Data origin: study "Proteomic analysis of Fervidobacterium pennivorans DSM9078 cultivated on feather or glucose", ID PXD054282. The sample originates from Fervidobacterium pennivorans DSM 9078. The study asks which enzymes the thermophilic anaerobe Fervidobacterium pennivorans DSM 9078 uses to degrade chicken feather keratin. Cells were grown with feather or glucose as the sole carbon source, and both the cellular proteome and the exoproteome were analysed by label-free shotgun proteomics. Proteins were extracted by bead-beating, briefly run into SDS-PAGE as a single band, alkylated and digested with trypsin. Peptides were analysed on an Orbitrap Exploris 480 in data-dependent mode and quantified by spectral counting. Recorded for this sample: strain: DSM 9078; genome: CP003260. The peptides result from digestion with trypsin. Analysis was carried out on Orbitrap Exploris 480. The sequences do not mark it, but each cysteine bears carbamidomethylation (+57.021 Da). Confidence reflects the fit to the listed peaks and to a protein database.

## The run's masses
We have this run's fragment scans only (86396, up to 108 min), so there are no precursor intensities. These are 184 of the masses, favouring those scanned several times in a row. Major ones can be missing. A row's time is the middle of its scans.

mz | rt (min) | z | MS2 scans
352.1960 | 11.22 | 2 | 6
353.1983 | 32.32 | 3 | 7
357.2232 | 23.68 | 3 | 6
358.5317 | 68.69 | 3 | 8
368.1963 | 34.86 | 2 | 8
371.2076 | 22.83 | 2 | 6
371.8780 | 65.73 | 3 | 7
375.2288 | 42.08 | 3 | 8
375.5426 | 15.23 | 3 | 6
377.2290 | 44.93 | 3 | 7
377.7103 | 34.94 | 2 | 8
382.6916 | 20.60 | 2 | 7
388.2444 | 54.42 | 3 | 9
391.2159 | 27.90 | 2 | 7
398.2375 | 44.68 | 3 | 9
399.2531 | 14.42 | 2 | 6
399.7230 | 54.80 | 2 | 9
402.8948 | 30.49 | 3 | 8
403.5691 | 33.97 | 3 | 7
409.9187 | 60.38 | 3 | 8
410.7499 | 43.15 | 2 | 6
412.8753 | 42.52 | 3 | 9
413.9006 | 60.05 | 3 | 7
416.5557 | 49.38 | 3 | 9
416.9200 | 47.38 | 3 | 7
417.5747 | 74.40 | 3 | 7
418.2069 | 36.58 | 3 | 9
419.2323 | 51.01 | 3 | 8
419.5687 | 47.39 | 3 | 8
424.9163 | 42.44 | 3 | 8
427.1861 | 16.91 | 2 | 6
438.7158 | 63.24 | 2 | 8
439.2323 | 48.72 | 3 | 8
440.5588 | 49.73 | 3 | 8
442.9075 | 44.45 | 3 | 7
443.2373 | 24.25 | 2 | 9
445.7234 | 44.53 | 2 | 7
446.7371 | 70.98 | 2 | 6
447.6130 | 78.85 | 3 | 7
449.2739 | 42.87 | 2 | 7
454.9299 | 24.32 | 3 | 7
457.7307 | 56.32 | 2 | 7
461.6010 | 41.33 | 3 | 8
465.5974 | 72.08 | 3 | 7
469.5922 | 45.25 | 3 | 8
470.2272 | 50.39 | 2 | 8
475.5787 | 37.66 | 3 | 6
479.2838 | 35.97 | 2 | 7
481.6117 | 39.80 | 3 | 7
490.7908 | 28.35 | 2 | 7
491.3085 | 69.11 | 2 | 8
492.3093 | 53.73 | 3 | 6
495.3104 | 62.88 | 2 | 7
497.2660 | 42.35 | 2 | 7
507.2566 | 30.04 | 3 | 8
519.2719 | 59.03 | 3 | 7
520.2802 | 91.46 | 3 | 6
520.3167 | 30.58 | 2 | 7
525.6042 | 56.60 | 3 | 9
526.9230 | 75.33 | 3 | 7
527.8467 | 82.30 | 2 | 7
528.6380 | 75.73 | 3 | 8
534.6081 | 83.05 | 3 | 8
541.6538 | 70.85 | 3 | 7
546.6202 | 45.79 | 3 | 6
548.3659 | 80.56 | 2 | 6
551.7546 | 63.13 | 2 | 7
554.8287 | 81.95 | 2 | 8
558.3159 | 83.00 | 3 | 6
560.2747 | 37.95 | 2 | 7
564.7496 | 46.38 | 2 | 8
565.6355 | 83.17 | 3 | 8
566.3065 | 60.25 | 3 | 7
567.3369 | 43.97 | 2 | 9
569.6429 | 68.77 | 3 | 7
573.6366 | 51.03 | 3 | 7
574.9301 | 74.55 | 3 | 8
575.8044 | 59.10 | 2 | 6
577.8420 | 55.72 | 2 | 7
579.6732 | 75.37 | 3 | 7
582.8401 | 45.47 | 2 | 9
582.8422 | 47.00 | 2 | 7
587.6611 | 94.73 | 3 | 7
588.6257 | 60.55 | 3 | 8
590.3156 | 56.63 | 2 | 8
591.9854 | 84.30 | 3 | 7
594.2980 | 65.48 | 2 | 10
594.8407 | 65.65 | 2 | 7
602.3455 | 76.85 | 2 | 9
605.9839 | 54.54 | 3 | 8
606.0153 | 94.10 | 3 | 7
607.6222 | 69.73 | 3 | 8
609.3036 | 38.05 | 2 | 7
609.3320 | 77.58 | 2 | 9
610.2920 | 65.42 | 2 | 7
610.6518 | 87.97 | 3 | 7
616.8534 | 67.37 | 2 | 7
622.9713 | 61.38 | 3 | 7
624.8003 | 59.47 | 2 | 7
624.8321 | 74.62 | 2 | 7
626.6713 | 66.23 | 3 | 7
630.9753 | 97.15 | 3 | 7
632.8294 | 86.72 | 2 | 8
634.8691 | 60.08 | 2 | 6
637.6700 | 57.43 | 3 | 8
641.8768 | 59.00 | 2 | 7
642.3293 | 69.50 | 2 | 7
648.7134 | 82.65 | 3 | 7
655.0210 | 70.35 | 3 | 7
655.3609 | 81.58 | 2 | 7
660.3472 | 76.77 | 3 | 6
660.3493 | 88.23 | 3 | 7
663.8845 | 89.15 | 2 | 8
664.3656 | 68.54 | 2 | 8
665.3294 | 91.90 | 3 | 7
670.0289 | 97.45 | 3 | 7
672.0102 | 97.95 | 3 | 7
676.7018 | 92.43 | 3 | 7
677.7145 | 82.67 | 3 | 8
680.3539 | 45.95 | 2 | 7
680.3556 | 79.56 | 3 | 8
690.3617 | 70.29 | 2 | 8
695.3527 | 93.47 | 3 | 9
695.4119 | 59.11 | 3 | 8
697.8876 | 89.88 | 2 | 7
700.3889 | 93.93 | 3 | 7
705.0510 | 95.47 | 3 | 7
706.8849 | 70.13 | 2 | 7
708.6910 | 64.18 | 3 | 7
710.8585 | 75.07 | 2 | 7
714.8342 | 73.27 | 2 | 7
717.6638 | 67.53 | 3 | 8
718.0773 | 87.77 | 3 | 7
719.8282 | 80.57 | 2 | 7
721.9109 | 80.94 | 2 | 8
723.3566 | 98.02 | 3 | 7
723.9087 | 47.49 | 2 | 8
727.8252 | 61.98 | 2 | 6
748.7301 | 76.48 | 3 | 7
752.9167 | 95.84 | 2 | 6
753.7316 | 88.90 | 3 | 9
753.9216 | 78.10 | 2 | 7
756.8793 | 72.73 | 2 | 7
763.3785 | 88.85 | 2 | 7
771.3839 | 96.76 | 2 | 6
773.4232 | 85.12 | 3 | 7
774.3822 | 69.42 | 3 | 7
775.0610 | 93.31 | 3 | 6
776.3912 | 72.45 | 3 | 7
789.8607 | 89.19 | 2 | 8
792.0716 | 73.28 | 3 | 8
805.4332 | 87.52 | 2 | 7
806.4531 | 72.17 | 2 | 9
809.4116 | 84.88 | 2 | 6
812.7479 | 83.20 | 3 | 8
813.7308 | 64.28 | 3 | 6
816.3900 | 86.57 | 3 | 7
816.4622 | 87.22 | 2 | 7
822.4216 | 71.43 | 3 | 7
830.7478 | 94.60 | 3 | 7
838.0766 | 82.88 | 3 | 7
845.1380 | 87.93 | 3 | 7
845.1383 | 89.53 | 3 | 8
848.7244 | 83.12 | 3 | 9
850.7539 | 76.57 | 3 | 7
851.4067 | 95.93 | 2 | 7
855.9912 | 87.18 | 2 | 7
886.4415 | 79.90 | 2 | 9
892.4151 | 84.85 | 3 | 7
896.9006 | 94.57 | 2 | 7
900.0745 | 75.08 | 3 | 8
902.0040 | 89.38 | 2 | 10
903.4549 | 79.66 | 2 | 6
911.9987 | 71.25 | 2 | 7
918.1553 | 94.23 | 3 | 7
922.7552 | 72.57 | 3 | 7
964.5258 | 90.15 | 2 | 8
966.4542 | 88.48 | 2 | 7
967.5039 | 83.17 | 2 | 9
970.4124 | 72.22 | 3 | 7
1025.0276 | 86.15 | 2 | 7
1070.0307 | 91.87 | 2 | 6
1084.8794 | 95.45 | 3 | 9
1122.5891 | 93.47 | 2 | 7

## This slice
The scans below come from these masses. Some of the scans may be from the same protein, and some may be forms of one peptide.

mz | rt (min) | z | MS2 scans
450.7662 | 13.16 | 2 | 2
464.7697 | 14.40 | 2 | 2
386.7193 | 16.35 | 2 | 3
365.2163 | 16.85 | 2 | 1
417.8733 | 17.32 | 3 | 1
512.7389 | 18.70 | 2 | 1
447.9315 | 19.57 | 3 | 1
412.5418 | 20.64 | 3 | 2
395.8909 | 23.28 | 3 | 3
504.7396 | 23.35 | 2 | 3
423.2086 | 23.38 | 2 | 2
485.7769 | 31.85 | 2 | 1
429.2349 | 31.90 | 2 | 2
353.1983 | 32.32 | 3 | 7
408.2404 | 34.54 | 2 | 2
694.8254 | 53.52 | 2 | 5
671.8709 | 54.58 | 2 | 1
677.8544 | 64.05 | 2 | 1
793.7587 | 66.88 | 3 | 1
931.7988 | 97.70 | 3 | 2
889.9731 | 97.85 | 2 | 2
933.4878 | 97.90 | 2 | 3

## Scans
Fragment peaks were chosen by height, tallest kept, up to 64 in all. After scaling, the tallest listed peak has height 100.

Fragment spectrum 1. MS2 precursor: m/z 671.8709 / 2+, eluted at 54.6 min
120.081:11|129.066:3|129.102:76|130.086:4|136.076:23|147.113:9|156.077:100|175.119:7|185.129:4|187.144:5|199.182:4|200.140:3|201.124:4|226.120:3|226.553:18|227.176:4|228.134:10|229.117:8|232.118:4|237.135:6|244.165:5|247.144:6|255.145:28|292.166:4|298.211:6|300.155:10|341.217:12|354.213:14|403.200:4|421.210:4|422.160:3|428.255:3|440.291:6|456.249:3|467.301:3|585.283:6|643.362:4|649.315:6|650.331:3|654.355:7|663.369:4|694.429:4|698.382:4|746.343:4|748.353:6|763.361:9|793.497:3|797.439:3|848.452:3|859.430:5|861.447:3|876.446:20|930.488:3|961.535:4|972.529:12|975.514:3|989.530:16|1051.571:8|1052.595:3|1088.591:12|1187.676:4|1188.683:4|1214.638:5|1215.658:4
Plausible peptides:
#1 KYEEVNLIVVH: confident, 99%
Source protein: Probable butyrate kinase (buk, H9UAE4)
Identified fragments:
immonium Y 136.076
y1 156.077
int(LI-CO) 199.182
int(NL-CO) 200.140
int(EV-CO) 201.124
int(LI) 227.176
int(NL) 228.134
int(EV) 229.117
y2-H2O 237.135
y2 255.145
b2 292.166
int(NLI) 341.217
y3 354.213
b3-H2O 403.200
b3 421.210
y4 467.301
b5 649.315
parent-NH3^2 663.369
y6 694.429
b6-NH3 746.343
b6 763.361
y7 793.497
a7 848.452
b7-NH3 859.430
b7 876.446
a8 961.535
b8 989.530
y9 1051.571
b9 1088.591
b10 1187.676
b10 iso1 1188.683
y10 1214.638

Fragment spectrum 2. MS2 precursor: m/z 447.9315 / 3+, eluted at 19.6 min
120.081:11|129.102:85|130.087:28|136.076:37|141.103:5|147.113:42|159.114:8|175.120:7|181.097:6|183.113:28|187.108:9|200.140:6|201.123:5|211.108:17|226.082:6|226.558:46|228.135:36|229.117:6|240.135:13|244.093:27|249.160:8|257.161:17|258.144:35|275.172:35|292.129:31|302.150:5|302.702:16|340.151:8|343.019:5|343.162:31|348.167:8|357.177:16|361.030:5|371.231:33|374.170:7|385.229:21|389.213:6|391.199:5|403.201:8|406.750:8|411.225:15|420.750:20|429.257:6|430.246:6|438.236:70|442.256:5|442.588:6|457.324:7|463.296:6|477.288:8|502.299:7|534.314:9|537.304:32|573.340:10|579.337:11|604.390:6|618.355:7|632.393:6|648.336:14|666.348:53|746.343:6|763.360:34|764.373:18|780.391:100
Plausible peptides:
#1 RKSIFHALNQK: leaning, 80%
Source protein: Probable butyrate kinase (buk, H9UAE4), if the peptide is right
Identified fragments:
immonium F 120.081
y1-H2O 129.102
y1-NH3 130.087
y1 147.113
y2-H2O 257.161
y2-NH3 258.144
y2 275.172
b6^2 385.229
y3 389.213
b7^2 420.750
parent-NH3^3 442.256
parent-NH3^3 iso1 442.588
b8^2 477.288
y4 502.299
b9^2 534.314
y5 573.340
b5 632.393
Probable second peptide in the scan: INEVYQK (2+), giving b2 228.135, b3 357.177, y3 438.236, y4 537.304, y5 666.348, y6 780.391

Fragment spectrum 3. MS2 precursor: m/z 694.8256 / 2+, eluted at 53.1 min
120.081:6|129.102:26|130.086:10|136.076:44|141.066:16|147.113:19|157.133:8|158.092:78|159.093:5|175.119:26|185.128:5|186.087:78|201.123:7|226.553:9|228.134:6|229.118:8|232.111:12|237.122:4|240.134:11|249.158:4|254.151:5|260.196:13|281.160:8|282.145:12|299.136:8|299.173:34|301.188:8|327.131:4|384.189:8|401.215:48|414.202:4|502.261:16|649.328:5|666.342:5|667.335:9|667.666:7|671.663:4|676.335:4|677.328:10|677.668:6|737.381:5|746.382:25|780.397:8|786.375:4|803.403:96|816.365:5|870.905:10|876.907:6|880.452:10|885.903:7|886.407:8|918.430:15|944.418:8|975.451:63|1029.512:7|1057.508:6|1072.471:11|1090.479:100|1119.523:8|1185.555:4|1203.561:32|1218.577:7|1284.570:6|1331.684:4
Plausible peptides:
#1 NALDGDGPFTPER: confident, 99%
Source protein: Probable butyrate kinase (buk, H9UAE4)
Identified fragments:
immonium F 120.081
int(AL-CO) 157.133
a2 158.092
y1 175.119
int(AL) 185.128
b2 186.087
int(LD-CO) 201.123
int(LD) 229.118
b3-H2O 281.160
b3-NH3 282.145
b3 299.173
int(GDGP) 327.131
y3-NH3 384.189
y3 401.215
b4 414.202
y4 502.261
y5 649.328
y6 746.382
y7-NH3 786.375
y7 803.403
y8 918.430
y9 975.451
y10-H2O 1072.471
y10 1090.479
y11-H2O 1185.555
y11 1203.561

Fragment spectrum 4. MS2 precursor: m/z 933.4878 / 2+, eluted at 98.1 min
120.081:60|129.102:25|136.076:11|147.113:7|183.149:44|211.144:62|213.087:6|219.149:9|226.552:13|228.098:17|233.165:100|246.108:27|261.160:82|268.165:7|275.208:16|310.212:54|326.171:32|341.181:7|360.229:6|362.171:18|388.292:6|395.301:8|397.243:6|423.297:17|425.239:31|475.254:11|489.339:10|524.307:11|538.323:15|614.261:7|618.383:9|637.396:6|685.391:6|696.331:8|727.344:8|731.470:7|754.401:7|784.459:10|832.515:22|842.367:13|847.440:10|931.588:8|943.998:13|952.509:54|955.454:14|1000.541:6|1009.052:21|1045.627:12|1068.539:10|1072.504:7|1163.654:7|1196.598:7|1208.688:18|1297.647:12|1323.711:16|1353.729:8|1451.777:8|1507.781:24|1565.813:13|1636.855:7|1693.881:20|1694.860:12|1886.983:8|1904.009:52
Plausible peptides:
#1 SGTLPLTQLIDLCYSGK: fairly confident, 90%
Source protein: Probable butyrate kinase (buk, H9UAE4)
Identified fragments:
y1-H2O 129.102
immonium Y 136.076
y1 147.113
b3-H2O 228.098
b3 246.108
b4-H2O 341.181
y5 614.261
y6 727.344
y13^2 754.401
y7 842.367
y8 955.454
y9 1068.539
y10 1196.598
y11 1297.647
y13 1507.781

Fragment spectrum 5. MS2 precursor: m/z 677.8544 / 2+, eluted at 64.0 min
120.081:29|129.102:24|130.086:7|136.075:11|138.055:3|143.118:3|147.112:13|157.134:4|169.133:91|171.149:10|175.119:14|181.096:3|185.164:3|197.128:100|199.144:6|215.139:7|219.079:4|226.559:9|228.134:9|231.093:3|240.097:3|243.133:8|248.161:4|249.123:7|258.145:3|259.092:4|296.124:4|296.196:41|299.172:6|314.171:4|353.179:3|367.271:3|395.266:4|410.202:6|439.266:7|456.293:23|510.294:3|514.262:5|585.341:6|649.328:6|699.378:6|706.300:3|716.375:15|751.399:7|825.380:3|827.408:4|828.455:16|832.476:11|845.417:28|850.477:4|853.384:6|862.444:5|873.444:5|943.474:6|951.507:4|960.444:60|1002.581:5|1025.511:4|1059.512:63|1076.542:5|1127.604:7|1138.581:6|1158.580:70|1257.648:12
Plausible peptides:
#1 PVVVDEMEPLAR: confident, 99%
Source protein: Probable butyrate kinase (buk, H9UAE4)
Identified fragments:
a2 169.133
int(VV-CO) 171.149
y1 175.119
b2 197.128
int(VV) 199.144
b3 296.196
int(VVD) 314.171
a4 367.271
b4 395.266
y4-NH3 439.266
y4 456.293
b5 510.294
y5 585.341
y6 716.375
y7-H2O 827.408
y7 845.417
y8 960.444
y9 1059.512
y10 1158.580
y11 1257.648

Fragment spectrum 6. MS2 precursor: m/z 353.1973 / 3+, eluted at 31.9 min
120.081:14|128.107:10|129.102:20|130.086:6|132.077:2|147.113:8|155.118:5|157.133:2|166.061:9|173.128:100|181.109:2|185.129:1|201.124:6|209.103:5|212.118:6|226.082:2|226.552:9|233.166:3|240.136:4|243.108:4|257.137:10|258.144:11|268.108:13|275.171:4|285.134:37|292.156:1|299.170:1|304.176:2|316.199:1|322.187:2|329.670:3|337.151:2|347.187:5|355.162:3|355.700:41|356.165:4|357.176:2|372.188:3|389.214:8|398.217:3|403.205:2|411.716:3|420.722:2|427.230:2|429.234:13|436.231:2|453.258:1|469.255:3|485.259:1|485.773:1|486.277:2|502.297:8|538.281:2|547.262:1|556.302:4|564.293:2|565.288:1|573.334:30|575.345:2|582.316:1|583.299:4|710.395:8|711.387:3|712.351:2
Plausible peptides:
#1 SIFHALNQK: confident, 99%
Source protein: Probable butyrate kinase (buk, H9UAE4)
Identified fragments:
immonium F 120.081
y1-H2O 129.102
y1-NH3 130.086
y1 147.113
int(AL-CO) 157.133
a2 173.128
int(HA-CO) 181.109
int(AL) 185.129
b2 201.124
int(HA) 209.103
int(NQ) 243.108
int(FH-CO) 257.137
y2-NH3 258.144
y2 275.171
int(FH) 285.134
int(ALN) 299.170
int(HAL) 322.187
y6-NH3^2 347.187
y6^2 355.700
y3-NH3 372.188
y3 389.214
int(IFH) 398.217
y7-NH3^2 420.722
int(ALNQ) 427.230
y7^2 429.234
int(HALN) 436.231
int(IFHA) 469.255
b4 485.259
y8^2 485.773
y4 502.297
b5-H2O 538.281
y5-NH3 556.302
y5 573.334
y6 710.395

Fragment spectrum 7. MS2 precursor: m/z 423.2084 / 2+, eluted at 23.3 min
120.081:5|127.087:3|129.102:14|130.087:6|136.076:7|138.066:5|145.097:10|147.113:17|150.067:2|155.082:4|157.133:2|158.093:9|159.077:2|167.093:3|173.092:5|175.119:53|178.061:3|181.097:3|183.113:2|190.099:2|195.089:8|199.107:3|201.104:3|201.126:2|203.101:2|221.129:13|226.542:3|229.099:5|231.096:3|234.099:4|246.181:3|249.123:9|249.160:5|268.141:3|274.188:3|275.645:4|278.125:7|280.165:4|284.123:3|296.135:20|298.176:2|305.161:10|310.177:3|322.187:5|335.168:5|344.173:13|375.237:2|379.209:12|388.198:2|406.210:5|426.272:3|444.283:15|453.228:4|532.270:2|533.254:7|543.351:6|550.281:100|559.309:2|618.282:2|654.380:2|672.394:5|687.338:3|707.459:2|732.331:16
Plausible peptides:
#1 TGHPMFR: confident, 98%
Source protein: Probable butyrate kinase (buk, H9UAE4)
Identified fragments:
immonium F 120.081
y1-NH3 158.093
b2 159.077
int(GH-CO) 167.093
y1 175.119
int(GH) 195.089
int(PM-CO) 201.104
int(PM) 229.099
a3 268.141
y4^2 275.645
b3-H2O 278.125
b3 296.135
y2-NH3 305.161
y2 322.187
y5^2 344.173
y3 453.228
y4-H2O 532.270
y4-NH3 533.254
y4 550.281
y5 687.338

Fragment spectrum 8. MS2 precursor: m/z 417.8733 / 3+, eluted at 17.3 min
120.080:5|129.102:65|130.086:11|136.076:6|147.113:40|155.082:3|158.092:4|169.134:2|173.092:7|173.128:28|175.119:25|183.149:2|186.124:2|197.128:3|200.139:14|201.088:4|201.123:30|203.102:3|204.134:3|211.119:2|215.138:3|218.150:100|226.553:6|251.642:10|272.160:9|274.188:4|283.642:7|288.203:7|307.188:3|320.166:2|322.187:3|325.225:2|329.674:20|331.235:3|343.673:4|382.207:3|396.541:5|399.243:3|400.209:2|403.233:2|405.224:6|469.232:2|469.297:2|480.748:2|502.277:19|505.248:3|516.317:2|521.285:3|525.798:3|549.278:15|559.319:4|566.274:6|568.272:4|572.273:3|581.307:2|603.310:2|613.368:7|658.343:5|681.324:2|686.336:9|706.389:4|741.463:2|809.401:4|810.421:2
Plausible peptides:
#1 ARYTGHPM[Oxidation]FR: confident, 98%
Source protein: Probable butyrate kinase (buk, H9UAE4)
Identified fragments:
immonium F 120.080
immonium Y 136.076
y1-NH3 158.092
y1 175.119
b2-NH3 211.119
y4-CH4SO^2 251.642
y4^2 283.642
y2 322.187
b6^2 343.673
parent-CH4SO^3 396.541
y3-CH4SO 405.224
y4-CH4SO 502.277
a5 521.285
b5 549.278
y4 566.274
a6 658.343
b6 686.336

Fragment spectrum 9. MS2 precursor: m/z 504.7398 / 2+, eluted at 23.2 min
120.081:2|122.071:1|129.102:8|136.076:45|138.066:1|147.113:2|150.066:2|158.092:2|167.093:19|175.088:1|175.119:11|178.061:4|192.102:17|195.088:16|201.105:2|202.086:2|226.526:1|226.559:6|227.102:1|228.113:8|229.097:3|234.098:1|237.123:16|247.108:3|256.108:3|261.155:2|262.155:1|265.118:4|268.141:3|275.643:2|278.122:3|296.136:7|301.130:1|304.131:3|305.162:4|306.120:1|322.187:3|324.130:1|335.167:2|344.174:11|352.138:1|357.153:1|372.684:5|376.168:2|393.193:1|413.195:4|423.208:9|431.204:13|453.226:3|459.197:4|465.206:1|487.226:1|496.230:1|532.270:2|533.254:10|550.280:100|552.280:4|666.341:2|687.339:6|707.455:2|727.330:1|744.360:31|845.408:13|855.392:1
Relative to scan 7, this peptide measures about 163.06 Da heavier. Recurring here: scan 7's y1, y2, y3, y4, y4^2, y5 and y5^2. Shifted by that mass: scan 7's b3 to 459.197 (b4 here).
Plausible peptides:
#1 YTGHPMFR: confident, 99%
Source protein: Probable butyrate kinase (buk, H9UAE4)
Identified fragments:
immonium F 120.081
immonium Y 136.076
y1-NH3 158.092
int(GH-CO) 167.093
y1 175.119
int(GH) 195.088
a2 237.123
b2-H2O 247.108
b2 265.118
y4^2 275.643
int(TGH-H2O) 278.122
int(TGH) 296.136
b3-H2O 304.131
y2-NH3 305.162
y2 322.187
y5^2 344.174
y6^2 372.684
int(PMF) 376.168
y7^2 423.208
a4 431.204
y3 453.226
b4 459.197
parent-NH3^2 496.230
y4-H2O 532.270
y4-NH3 533.254
y4 550.280
y5 687.339
y6-NH3 727.330
y6 744.360
y7 845.408

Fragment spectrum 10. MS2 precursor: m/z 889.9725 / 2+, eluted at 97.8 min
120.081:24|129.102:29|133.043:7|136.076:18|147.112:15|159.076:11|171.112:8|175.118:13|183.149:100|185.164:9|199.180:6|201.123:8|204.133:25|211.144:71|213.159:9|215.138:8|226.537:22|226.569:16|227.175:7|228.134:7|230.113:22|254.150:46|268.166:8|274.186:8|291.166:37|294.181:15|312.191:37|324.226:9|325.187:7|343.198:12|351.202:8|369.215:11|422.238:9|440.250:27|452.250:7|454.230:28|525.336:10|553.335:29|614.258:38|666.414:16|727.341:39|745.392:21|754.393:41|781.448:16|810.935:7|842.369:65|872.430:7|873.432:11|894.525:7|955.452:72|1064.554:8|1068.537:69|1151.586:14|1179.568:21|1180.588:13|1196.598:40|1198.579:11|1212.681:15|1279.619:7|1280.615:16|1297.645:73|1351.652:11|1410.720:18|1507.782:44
Relative to scan 4, the neutral mass is about 87.03 Da lighter. The peaks in common include that scan's y6, y7, y8, y9, y10, y11, y13 and y13^2. Moved by the same mass: that scan's b3 to 159.076 (b2 here).
Plausible peptides:
#1 GTLPLTQLIDLCYSGK: confident, 99%
Source protein: Probable butyrate kinase (buk, H9UAE4)
Identified fragments:
y1-H2O 129.102
immonium C(cam) 133.043
immonium Y 136.076
y1 147.112
b2 159.076
int(LP-CO) 183.149
int(LI-CO) 199.180
y2 204.133
int(LP) 211.144
int(TL) 215.138
int(LI) 227.175
int(TQ) 230.113
b3-H2O 254.150
y3 291.166
int(TLP-H2O) 294.181
int(TLP) 312.191
int(LPL) 324.226
int(LTQ-H2O) 325.187
int(LTQ) 343.198
b4-H2O 351.202
b4 369.215
int(PLTQ) 440.250
y4 454.230
int(PLTQL) 553.335
y5 614.258
int(PLTQLI) 666.414
y6 727.341
y13-H2O^2 745.392
y13^2 754.393
y14^2 810.935
y7 842.369
y8 955.452
y9 1068.537
y10-NH3 1179.568
y10 1196.598
y11-H2O 1279.619
y11-NH3 1280.615
y11 1297.645
y12 1410.720
y13 1507.782

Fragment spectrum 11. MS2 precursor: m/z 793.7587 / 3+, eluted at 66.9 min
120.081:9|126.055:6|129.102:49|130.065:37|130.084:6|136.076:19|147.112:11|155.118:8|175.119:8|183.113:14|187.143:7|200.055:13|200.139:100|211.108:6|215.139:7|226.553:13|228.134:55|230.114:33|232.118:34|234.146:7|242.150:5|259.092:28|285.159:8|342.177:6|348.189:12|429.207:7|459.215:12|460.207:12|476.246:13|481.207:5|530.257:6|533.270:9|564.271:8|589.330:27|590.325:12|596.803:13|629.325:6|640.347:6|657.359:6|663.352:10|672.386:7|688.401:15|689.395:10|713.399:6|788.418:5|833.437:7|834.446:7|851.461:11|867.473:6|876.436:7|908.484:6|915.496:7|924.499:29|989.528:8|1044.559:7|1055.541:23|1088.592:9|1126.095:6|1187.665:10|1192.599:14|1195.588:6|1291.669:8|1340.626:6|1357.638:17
Compared with scan 1, the neutral mass is about 1036.53 Da heavier. Shared peaks include that scan's b7, b8, b9 and b10. Shifted by that mass: scan 1's y1 to 1192.599 (y12 here), y2 to 1291.669 (y13 here).
Plausible peptides:
#1 KYEEVNLIVVHMGGGISIGAHR: confident, 99%
Source protein: Probable butyrate kinase (buk, H9UAE4)
Identified fragments:
immonium Y 136.076
y1 175.119
b3^2 211.108
int(GGI) 228.134
int(IGA) 242.150
y12^2 596.803
y6 640.347
y9 867.473
b7 876.436
y10 924.499
b8 989.528
y20^2 1044.559
y11 1055.541
b9 1088.592
y21^2 1126.095
b10 1187.665
y12 1192.599
y13 1291.669

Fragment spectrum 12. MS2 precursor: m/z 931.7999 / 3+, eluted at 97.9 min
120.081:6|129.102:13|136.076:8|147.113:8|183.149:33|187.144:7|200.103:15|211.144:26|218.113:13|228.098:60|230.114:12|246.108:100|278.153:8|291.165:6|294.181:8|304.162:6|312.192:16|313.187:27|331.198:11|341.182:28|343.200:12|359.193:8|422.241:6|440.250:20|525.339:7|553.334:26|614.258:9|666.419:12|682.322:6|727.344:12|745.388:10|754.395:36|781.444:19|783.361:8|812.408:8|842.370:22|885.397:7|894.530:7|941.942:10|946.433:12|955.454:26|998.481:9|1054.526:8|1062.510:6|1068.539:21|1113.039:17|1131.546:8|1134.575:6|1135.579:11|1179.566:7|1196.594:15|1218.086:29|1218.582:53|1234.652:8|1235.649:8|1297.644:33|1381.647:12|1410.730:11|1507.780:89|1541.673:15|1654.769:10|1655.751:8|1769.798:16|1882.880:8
Compared with scan 4, the neutral mass is about 927.42 Da heavier. Shared peaks include that scan's b3 and y1. Moved by the same mass: scan 4's y5 to 1541.673 (y12 here), y6 to 1654.769 (y13 here), y7 to 1769.798 (y14 here), y8 to 1882.880 (y15 here).
Plausible peptides:
#1 SGTLPLTQLIDLCYSGKYTFEQMK: confident, 99%
Source protein: Probable butyrate kinase (buk, H9UAE4)
Identified fragments:
immonium F 120.081
y1-H2O 129.102
immonium Y 136.076
y1 147.113
int(LP-CO) 183.149
int(LP) 211.144
a3 218.113
b3-H2O 228.098
int(TQ) 230.114
b3 246.108
y2 278.153
int(TLP-H2O) 294.181
int(TLP) 312.192
a4 331.198
b4-H2O 341.182
int(LTQ) 343.200
b4 359.193
int(PLTQ) 440.250
int(PLTQL) 553.334
int(PLTQLI) 666.419
y5 682.322
y14^2 885.397
y15^2 941.942
y7 946.433
y16^2 998.481
y17^2 1062.510
y18^2 1113.039
y9 1131.546
y10 1218.582
y11 1381.647
y12 1541.673
y13 1654.769
y14 1769.798
y15 1882.880

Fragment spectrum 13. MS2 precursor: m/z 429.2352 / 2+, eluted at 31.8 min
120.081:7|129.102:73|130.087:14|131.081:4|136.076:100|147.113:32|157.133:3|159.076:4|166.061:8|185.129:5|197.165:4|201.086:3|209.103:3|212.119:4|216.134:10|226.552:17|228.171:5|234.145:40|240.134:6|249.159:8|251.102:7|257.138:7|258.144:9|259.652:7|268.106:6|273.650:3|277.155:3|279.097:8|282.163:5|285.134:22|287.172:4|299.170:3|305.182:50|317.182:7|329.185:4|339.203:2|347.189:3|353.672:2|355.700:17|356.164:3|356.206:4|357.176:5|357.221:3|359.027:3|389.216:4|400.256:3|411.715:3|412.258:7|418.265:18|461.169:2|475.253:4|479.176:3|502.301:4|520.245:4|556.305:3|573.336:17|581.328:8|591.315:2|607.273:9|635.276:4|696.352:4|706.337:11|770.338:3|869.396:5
Relative to scan 6, this peptide measures about 200.11 Da lighter. Recurring here: that scan's y1, y3, y4, y5 and y6^2.
Plausible peptides:
#1 FHALNQK: confident, 98%
Source protein: Probable butyrate kinase (buk, H9UAE4)
Identified fragments:
immonium F 120.081
y1-H2O 129.102
y1-NH3 130.087
y1 147.113
a2 257.138
y2-NH3 258.144
b2 285.134
y5^2 287.172
int(ALN) 299.170
y6-NH3^2 347.189
y6^2 355.700
y3 389.216
y4 502.301
y5-NH3 556.305
y5 573.336

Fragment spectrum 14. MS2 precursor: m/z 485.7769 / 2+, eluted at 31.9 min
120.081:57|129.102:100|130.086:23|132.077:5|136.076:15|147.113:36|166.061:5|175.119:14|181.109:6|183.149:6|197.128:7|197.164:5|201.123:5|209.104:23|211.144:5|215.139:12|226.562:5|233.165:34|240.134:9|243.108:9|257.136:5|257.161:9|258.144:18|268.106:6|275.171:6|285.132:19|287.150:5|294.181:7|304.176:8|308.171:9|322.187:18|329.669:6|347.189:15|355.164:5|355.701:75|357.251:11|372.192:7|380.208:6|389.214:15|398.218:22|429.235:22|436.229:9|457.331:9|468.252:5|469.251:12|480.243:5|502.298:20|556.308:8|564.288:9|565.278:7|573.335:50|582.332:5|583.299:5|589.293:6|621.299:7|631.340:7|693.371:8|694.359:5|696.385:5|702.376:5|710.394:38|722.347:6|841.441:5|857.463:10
Against scan 6, the neutral mass is about 87.03 Da lighter. Recurring here: that scan's y1, y2, y3, y4, y5, y6, y6^2 and y7^2. Shifted by that mass: that scan's b4 to 398.218 (b3 here).
Plausible peptides:
#1 IFHALNQK: confident, 99%
Source protein: Probable butyrate kinase (buk, H9UAE4)
Identified fragments:
immonium F 120.081
y1-H2O 129.102
y1-NH3 130.086
y1 147.113
int(HA-CO) 181.109
int(HA) 209.104
a2 233.165
int(NQ) 243.108
y2-H2O 257.161
y2-NH3 258.144
y2 275.171
int(FH) 285.132
int(HAL) 322.187
y6-NH3^2 347.189
y6^2 355.701
b3-H2O 380.208
y3 389.214
b3 398.218
y7^2 429.235
int(HALN) 436.229
b4 469.251
y4 502.298
y5-NH3 556.308
y5 573.335
y6-NH3 693.371
b6 696.385
y6 710.394
y7 857.463

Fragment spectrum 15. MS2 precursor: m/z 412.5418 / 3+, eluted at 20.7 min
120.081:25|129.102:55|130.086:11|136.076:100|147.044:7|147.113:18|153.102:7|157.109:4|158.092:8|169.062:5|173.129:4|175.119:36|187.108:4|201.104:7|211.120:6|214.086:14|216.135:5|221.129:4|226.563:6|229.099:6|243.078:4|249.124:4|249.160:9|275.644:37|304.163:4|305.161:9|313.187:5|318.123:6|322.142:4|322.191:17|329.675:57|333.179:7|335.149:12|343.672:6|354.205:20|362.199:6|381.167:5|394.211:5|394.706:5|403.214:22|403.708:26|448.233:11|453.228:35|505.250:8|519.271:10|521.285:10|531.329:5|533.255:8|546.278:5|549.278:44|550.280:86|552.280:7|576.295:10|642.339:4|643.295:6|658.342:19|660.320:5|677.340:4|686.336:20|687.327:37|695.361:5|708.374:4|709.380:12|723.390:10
Against scan 8, the neutral mass is about 15.99 Da lighter. The peaks in common include scan 8's b5, b6, b6^2, y1 and y2. Shifted by that mass, divided by the ion's charge: scan 8's y4 to 550.280, y4^2 to 275.644.
Plausible peptides:
#1 ARYTGHPMFR: confident, 99%
Source protein: Probable butyrate kinase (buk, H9UAE4)
Identified fragments:
immonium F 120.081
immonium Y 136.076
y1-H2O 157.109
y1-NH3 158.092
y1 175.119
int(PM-CO) 201.104
b2-NH3 211.120
int(PM) 229.099
y4^2 275.644
y2-NH3 305.161
int(YTG) 322.142
y2 322.191
b6^2 343.672
y3 453.228
a5 521.285
y4-NH3 533.255
b5 549.278
y4 550.280
a6 658.342
b6 686.336

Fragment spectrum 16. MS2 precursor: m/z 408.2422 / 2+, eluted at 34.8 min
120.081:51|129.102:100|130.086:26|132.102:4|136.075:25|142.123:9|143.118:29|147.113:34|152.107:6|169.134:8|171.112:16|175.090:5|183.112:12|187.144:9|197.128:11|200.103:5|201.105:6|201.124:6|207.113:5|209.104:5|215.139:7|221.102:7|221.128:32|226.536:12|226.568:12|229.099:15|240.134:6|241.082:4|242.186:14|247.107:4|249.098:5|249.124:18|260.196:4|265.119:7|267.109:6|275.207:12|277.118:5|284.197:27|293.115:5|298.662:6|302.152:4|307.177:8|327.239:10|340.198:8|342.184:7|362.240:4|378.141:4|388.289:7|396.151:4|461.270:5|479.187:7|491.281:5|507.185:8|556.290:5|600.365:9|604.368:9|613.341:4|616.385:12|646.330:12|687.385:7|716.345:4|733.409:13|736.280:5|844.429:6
Plausible peptides: no confident match

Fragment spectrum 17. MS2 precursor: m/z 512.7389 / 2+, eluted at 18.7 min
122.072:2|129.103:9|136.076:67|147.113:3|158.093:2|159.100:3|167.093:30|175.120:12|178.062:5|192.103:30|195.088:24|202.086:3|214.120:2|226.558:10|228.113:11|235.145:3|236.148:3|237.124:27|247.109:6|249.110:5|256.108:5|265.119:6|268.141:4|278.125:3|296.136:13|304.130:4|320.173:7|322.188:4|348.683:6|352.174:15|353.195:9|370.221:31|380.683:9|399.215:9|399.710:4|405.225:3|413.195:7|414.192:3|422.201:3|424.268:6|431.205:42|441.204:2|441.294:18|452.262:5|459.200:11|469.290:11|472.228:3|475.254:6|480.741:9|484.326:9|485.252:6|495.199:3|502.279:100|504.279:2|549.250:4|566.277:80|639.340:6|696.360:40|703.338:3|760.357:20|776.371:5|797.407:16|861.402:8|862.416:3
Relative to scan 9, the neutral mass is about 16.00 Da heavier. Recurring here: scan 9's b2, b4, y1 and y2. Shifted by that mass, divided by the ion's charge: scan 9's y4 to 566.277, y5 to 703.338, y5^2 to 352.174, y6 to 760.357, y6^2 to 380.683.
Plausible peptides:
#1 YTGHPM[Oxidation]FR: confident, 99%
Source protein: Probable butyrate kinase (buk, H9UAE4)
Identified fragments:
immonium Y 136.076
y1-NH3 158.093
y1 175.120
a2 237.124
b2-H2O 247.109
b2 265.119
int(TGH-H2O) 278.125
int(TGH) 296.136
b3-H2O 304.130
y5-CH4SO^2 320.173
y2 322.188
y6-CH4SO^2 348.683
y5^2 352.174
y6^2 380.683
y3-CH4SO 405.225
y7-H2O^2 422.201
y7^2 431.205
b4 459.200
parent-CH4SO^2 480.741
y4-CH4SO 502.279
y4-NH3 549.250
y4 566.277
y5-CH4SO 639.340
y6-CH4SO 696.360
y5 703.338
y6 760.357
y7-CH4SO 797.407
y7 861.402

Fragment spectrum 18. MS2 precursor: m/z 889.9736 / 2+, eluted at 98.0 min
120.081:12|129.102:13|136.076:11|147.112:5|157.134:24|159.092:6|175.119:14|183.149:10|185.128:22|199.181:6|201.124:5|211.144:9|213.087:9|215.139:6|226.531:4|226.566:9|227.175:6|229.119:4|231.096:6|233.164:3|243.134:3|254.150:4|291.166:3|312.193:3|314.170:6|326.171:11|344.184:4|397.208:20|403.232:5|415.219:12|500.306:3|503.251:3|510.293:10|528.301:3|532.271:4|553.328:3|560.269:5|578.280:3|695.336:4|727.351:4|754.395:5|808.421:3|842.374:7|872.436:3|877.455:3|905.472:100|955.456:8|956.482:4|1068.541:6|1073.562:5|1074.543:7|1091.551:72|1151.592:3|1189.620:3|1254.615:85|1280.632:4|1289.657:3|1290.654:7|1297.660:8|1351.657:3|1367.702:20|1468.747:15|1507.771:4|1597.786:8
Same precursor as scan 10 and at about the same time. Recurring here: scan 10's y3, y6, y7, y8, y9, y11, y13 and y13^2.
Plausible peptides:
#1 GTLPLTQLIDLCYSGK: fairly confident, 90%
Source protein: Probable butyrate kinase (buk, H9UAE4)
Identified fragments:
y1-H2O 129.102
immonium Y 136.076
y1 147.112
b3-H2O 254.150
y3 291.166
y6 727.351
y13^2 754.395
y7 842.374
y8 955.456
y9 1068.541
y11-NH3 1280.632
y11 1297.660
y13 1507.771

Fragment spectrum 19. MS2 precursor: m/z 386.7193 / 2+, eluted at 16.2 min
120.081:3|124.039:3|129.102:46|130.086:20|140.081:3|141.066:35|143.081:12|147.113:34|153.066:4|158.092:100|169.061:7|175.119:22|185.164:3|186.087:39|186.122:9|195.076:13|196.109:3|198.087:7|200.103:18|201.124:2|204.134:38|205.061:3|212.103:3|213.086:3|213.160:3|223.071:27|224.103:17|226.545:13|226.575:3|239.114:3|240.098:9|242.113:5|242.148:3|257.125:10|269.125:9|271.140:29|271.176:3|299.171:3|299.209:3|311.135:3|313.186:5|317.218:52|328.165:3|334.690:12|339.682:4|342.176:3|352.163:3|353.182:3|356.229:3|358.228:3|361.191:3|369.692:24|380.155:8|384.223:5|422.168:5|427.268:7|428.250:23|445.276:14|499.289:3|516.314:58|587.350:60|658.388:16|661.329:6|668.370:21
Plausible peptides:
#1 NAAAQLGK: confident, 99%
Source protein: Probable butyrate kinase (buk, H9UAE4)
Identified fragments:
y1-H2O 129.102
y1-NH3 130.086
int(AA) 143.081
y1 147.113
a2 158.092
b2-NH3 169.061
b2 186.087
y2-H2O 186.122
int(AQ) 200.103
y2 204.134
b3-H2O 239.114
b3-NH3 240.098
int(QL) 242.148
b3 257.125
int(AAQ) 271.140
int(QLG) 299.171
y3-H2O 299.209
b4-NH3 311.135
int(AQL) 313.186
y3 317.218
b4 328.165
int(AAAQ) 342.176
int(AAQL) 384.223
y4-H2O 427.268
y4-NH3 428.250
y4 445.276
y5-NH3 499.289
y5 516.314
y6 587.350
y7 658.388

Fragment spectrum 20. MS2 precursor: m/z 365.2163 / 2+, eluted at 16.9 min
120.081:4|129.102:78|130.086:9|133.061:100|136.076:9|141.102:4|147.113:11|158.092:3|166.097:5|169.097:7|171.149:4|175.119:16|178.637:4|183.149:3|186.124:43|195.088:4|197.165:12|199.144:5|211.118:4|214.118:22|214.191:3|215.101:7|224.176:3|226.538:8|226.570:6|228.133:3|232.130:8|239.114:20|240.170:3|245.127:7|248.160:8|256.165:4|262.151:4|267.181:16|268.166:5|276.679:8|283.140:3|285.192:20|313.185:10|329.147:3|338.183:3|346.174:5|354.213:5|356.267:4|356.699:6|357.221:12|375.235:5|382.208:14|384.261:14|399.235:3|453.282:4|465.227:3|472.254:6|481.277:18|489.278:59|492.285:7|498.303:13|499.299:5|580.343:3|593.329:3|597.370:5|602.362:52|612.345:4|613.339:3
Plausible peptides:
#1 GKVVNVN: fairly confident, 95%
Source protein: Probable butyrate kinase (buk, H9UAE4)
Identified fragments:
y1 133.061
b2-NH3 169.097
b2 186.124
y2-H2O 214.118
y2-NH3 215.101
y2 232.130
b3-H2O 267.181
b3-NH3 268.166
b3 285.192
int(VVN) 313.185
y3-NH3 329.147
y3 346.174
a4 356.267
parent-NH3^2 356.699
b4 384.261
b5-NH3 481.277
b5 498.303
b6-NH3 580.343
b6 597.370

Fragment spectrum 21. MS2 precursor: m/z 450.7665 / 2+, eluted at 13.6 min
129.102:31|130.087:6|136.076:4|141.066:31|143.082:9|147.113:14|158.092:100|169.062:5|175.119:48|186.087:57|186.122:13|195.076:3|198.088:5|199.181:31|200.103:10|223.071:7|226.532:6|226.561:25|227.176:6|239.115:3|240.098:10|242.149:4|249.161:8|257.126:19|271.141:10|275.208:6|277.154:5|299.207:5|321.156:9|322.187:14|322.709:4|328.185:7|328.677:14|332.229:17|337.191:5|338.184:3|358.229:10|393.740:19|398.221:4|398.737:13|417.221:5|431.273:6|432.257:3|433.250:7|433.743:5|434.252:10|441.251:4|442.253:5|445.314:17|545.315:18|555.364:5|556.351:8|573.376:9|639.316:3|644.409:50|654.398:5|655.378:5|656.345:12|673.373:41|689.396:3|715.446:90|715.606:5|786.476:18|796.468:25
Compared with scan 19, the neutral mass is about 128.09 Da heavier. Recurring here: scan 19's b2, b3 and y1. Moved by the same mass: that scan's y2 to 332.229 (y3 here), y3 to 445.314 (y4 here), y4 to 573.376 (y5 here), y5 to 644.409 (y6 here), y6 to 715.446 (y7 here).
Plausible peptides:
#1 NAAAQLGKK: confident, 99%
Source protein: Probable butyrate kinase (buk, H9UAE4)
Identified fragments:
y1-H2O 129.102
y1-NH3 130.087
int(AA) 143.082
y1 147.113
a2 158.092
b2-NH3 169.062
b2 186.087
int(GK) 186.122
int(AQ) 200.103
b3-H2O 239.115
b3-NH3 240.098
int(QL) 242.149
b3 257.126
int(AAQ) 271.141
y2 275.208
int(LGK) 299.207
y6^2 322.709
y3 332.229
y7^2 358.229
parent-NH3^2 442.253
y4 445.314
y5-NH3 556.351
y5 573.376
y6 644.409
y7 715.446
y8 786.476

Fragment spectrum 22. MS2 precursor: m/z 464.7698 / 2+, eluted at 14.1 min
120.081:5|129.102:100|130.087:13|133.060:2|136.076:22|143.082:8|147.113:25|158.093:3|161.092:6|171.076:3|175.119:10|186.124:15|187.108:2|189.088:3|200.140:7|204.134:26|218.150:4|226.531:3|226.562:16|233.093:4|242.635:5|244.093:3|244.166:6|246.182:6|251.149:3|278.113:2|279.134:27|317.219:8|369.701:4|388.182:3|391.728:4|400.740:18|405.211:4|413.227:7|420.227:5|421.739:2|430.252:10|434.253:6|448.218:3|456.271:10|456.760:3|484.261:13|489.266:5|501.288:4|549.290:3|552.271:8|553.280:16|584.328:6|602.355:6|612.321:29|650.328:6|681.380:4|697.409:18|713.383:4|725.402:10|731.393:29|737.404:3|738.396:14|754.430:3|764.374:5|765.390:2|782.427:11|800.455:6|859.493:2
Compared with scan 19, the neutral mass is about 156.10 Da heavier. Recurring here: scan 19's y1, y2 and y3. Moved by the same mass: that scan's b3 to 413.227 (b4 here), b4 to 484.261 (b5 here).
Plausible peptides:
#1 RNAAAQLGK: confident, 99%
Source protein: Probable butyrate kinase (buk, H9UAE4)
Identified fragments:
y1-H2O 129.102
y1-NH3 130.087
y1 147.113
y2-H2O 186.124
y2-NH3 187.108
y2 204.134
b5^2 242.635
y3 317.219
b4 413.227
a5 456.271
b5 484.261
a6 584.328
b6 612.321
a7 697.409
b7 725.402
a8 754.430
b8 782.427

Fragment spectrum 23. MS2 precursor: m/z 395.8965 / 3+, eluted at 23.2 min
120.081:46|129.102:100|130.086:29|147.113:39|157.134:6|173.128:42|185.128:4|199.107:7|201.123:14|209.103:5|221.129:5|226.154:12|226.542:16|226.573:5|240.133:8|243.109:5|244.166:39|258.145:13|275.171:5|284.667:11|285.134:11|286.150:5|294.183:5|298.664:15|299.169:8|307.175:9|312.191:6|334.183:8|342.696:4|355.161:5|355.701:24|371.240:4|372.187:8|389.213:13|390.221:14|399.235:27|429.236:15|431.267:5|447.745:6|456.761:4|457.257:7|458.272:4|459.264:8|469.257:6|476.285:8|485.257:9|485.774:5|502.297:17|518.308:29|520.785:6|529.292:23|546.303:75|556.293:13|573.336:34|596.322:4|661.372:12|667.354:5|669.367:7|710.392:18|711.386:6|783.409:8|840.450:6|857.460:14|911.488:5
Relative to scan 6, the neutral mass is about 128.10 Da heavier. Shared peaks include that scan's y2, y3, y4, y5, y6, y6^2, y7^2 and y8^2.
Plausible peptides:
#1 KSIFHALNQK: confident, 99%
Source protein: Probable butyrate kinase (buk, H9UAE4)
Identified fragments:
immonium F 120.081
y1-H2O 129.102
y1-NH3 130.086
y1 147.113
int(AL-CO) 157.134
int(SI-CO) 173.128
int(AL) 185.128
b2-NH3 199.107
int(SI) 201.123
int(HA) 209.103
int(NQ) 243.109
y2-NH3 258.145
y2 275.171
int(FH) 285.134
b5-NH3^2 298.664
int(ALN) 299.169
b5^2 307.175
b3-NH3 312.191
b6-NH3^2 334.183
b6^2 342.696
y6^2 355.701
y3-NH3 372.187
y3 389.213
parent-NH3^3 390.221
b7^2 399.235
y7^2 429.236
b8-NH3^2 447.745
b4-H2O 458.272
int(IFHA) 469.257
b4 476.285
y8^2 485.774
y4 502.297
y9^2 529.292
y5 573.336
b5-NH3 596.322
b6-NH3 667.354
y6 710.392
y7 857.460

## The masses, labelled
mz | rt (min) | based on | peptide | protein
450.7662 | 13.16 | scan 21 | NAAAQLGKK | buk
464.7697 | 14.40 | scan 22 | RNAAAQLGK | buk
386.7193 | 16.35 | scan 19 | NAAAQLGK | buk
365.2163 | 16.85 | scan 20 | GKVVNVN | buk
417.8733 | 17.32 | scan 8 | ARYTGHPM[Oxidation]FR | buk
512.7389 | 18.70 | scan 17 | YTGHPM[Oxidation]FR | buk
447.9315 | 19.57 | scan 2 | RKSIFHALNQK (uncertain) | buk, if the peptide is right
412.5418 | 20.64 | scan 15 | ARYTGHPMFR | buk
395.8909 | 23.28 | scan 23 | KSIFHALNQK | buk
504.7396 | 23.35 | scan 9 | YTGHPMFR | buk
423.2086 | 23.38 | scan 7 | TGHPMFR | buk
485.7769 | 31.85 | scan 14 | IFHALNQK | buk
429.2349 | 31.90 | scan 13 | FHALNQK | buk
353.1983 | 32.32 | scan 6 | SIFHALNQK | buk
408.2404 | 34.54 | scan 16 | unassigned | -
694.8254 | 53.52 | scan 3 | NALDGDGPFTPER | buk
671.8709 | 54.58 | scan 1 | KYEEVNLIVVH | buk
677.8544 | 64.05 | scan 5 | PVVVDEMEPLAR | buk
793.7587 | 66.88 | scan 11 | KYEEVNLIVVHMGGGISIGAHR | buk
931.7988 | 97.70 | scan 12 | SGTLPLTQLIDLCYSGKYTFEQMK | buk
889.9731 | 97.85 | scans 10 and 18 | GTLPLTQLIDLCYSGK | buk
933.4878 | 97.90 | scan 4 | SGTLPLTQLIDLCYSGK | buk

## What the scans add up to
- Scans 1, 3, 4, 5, 6, 7, 8, 9, 10, 11, 12, 13, 14, 15, 17, 18, 19, 20, 21, 22 and 23: 18 peptides of Probable butyrate kinase (buk, H9UAE4). These scans cover residues 128-147, 149-158, 162-192 and 194-237 of its 361 residues. Scan 2 may belong here too.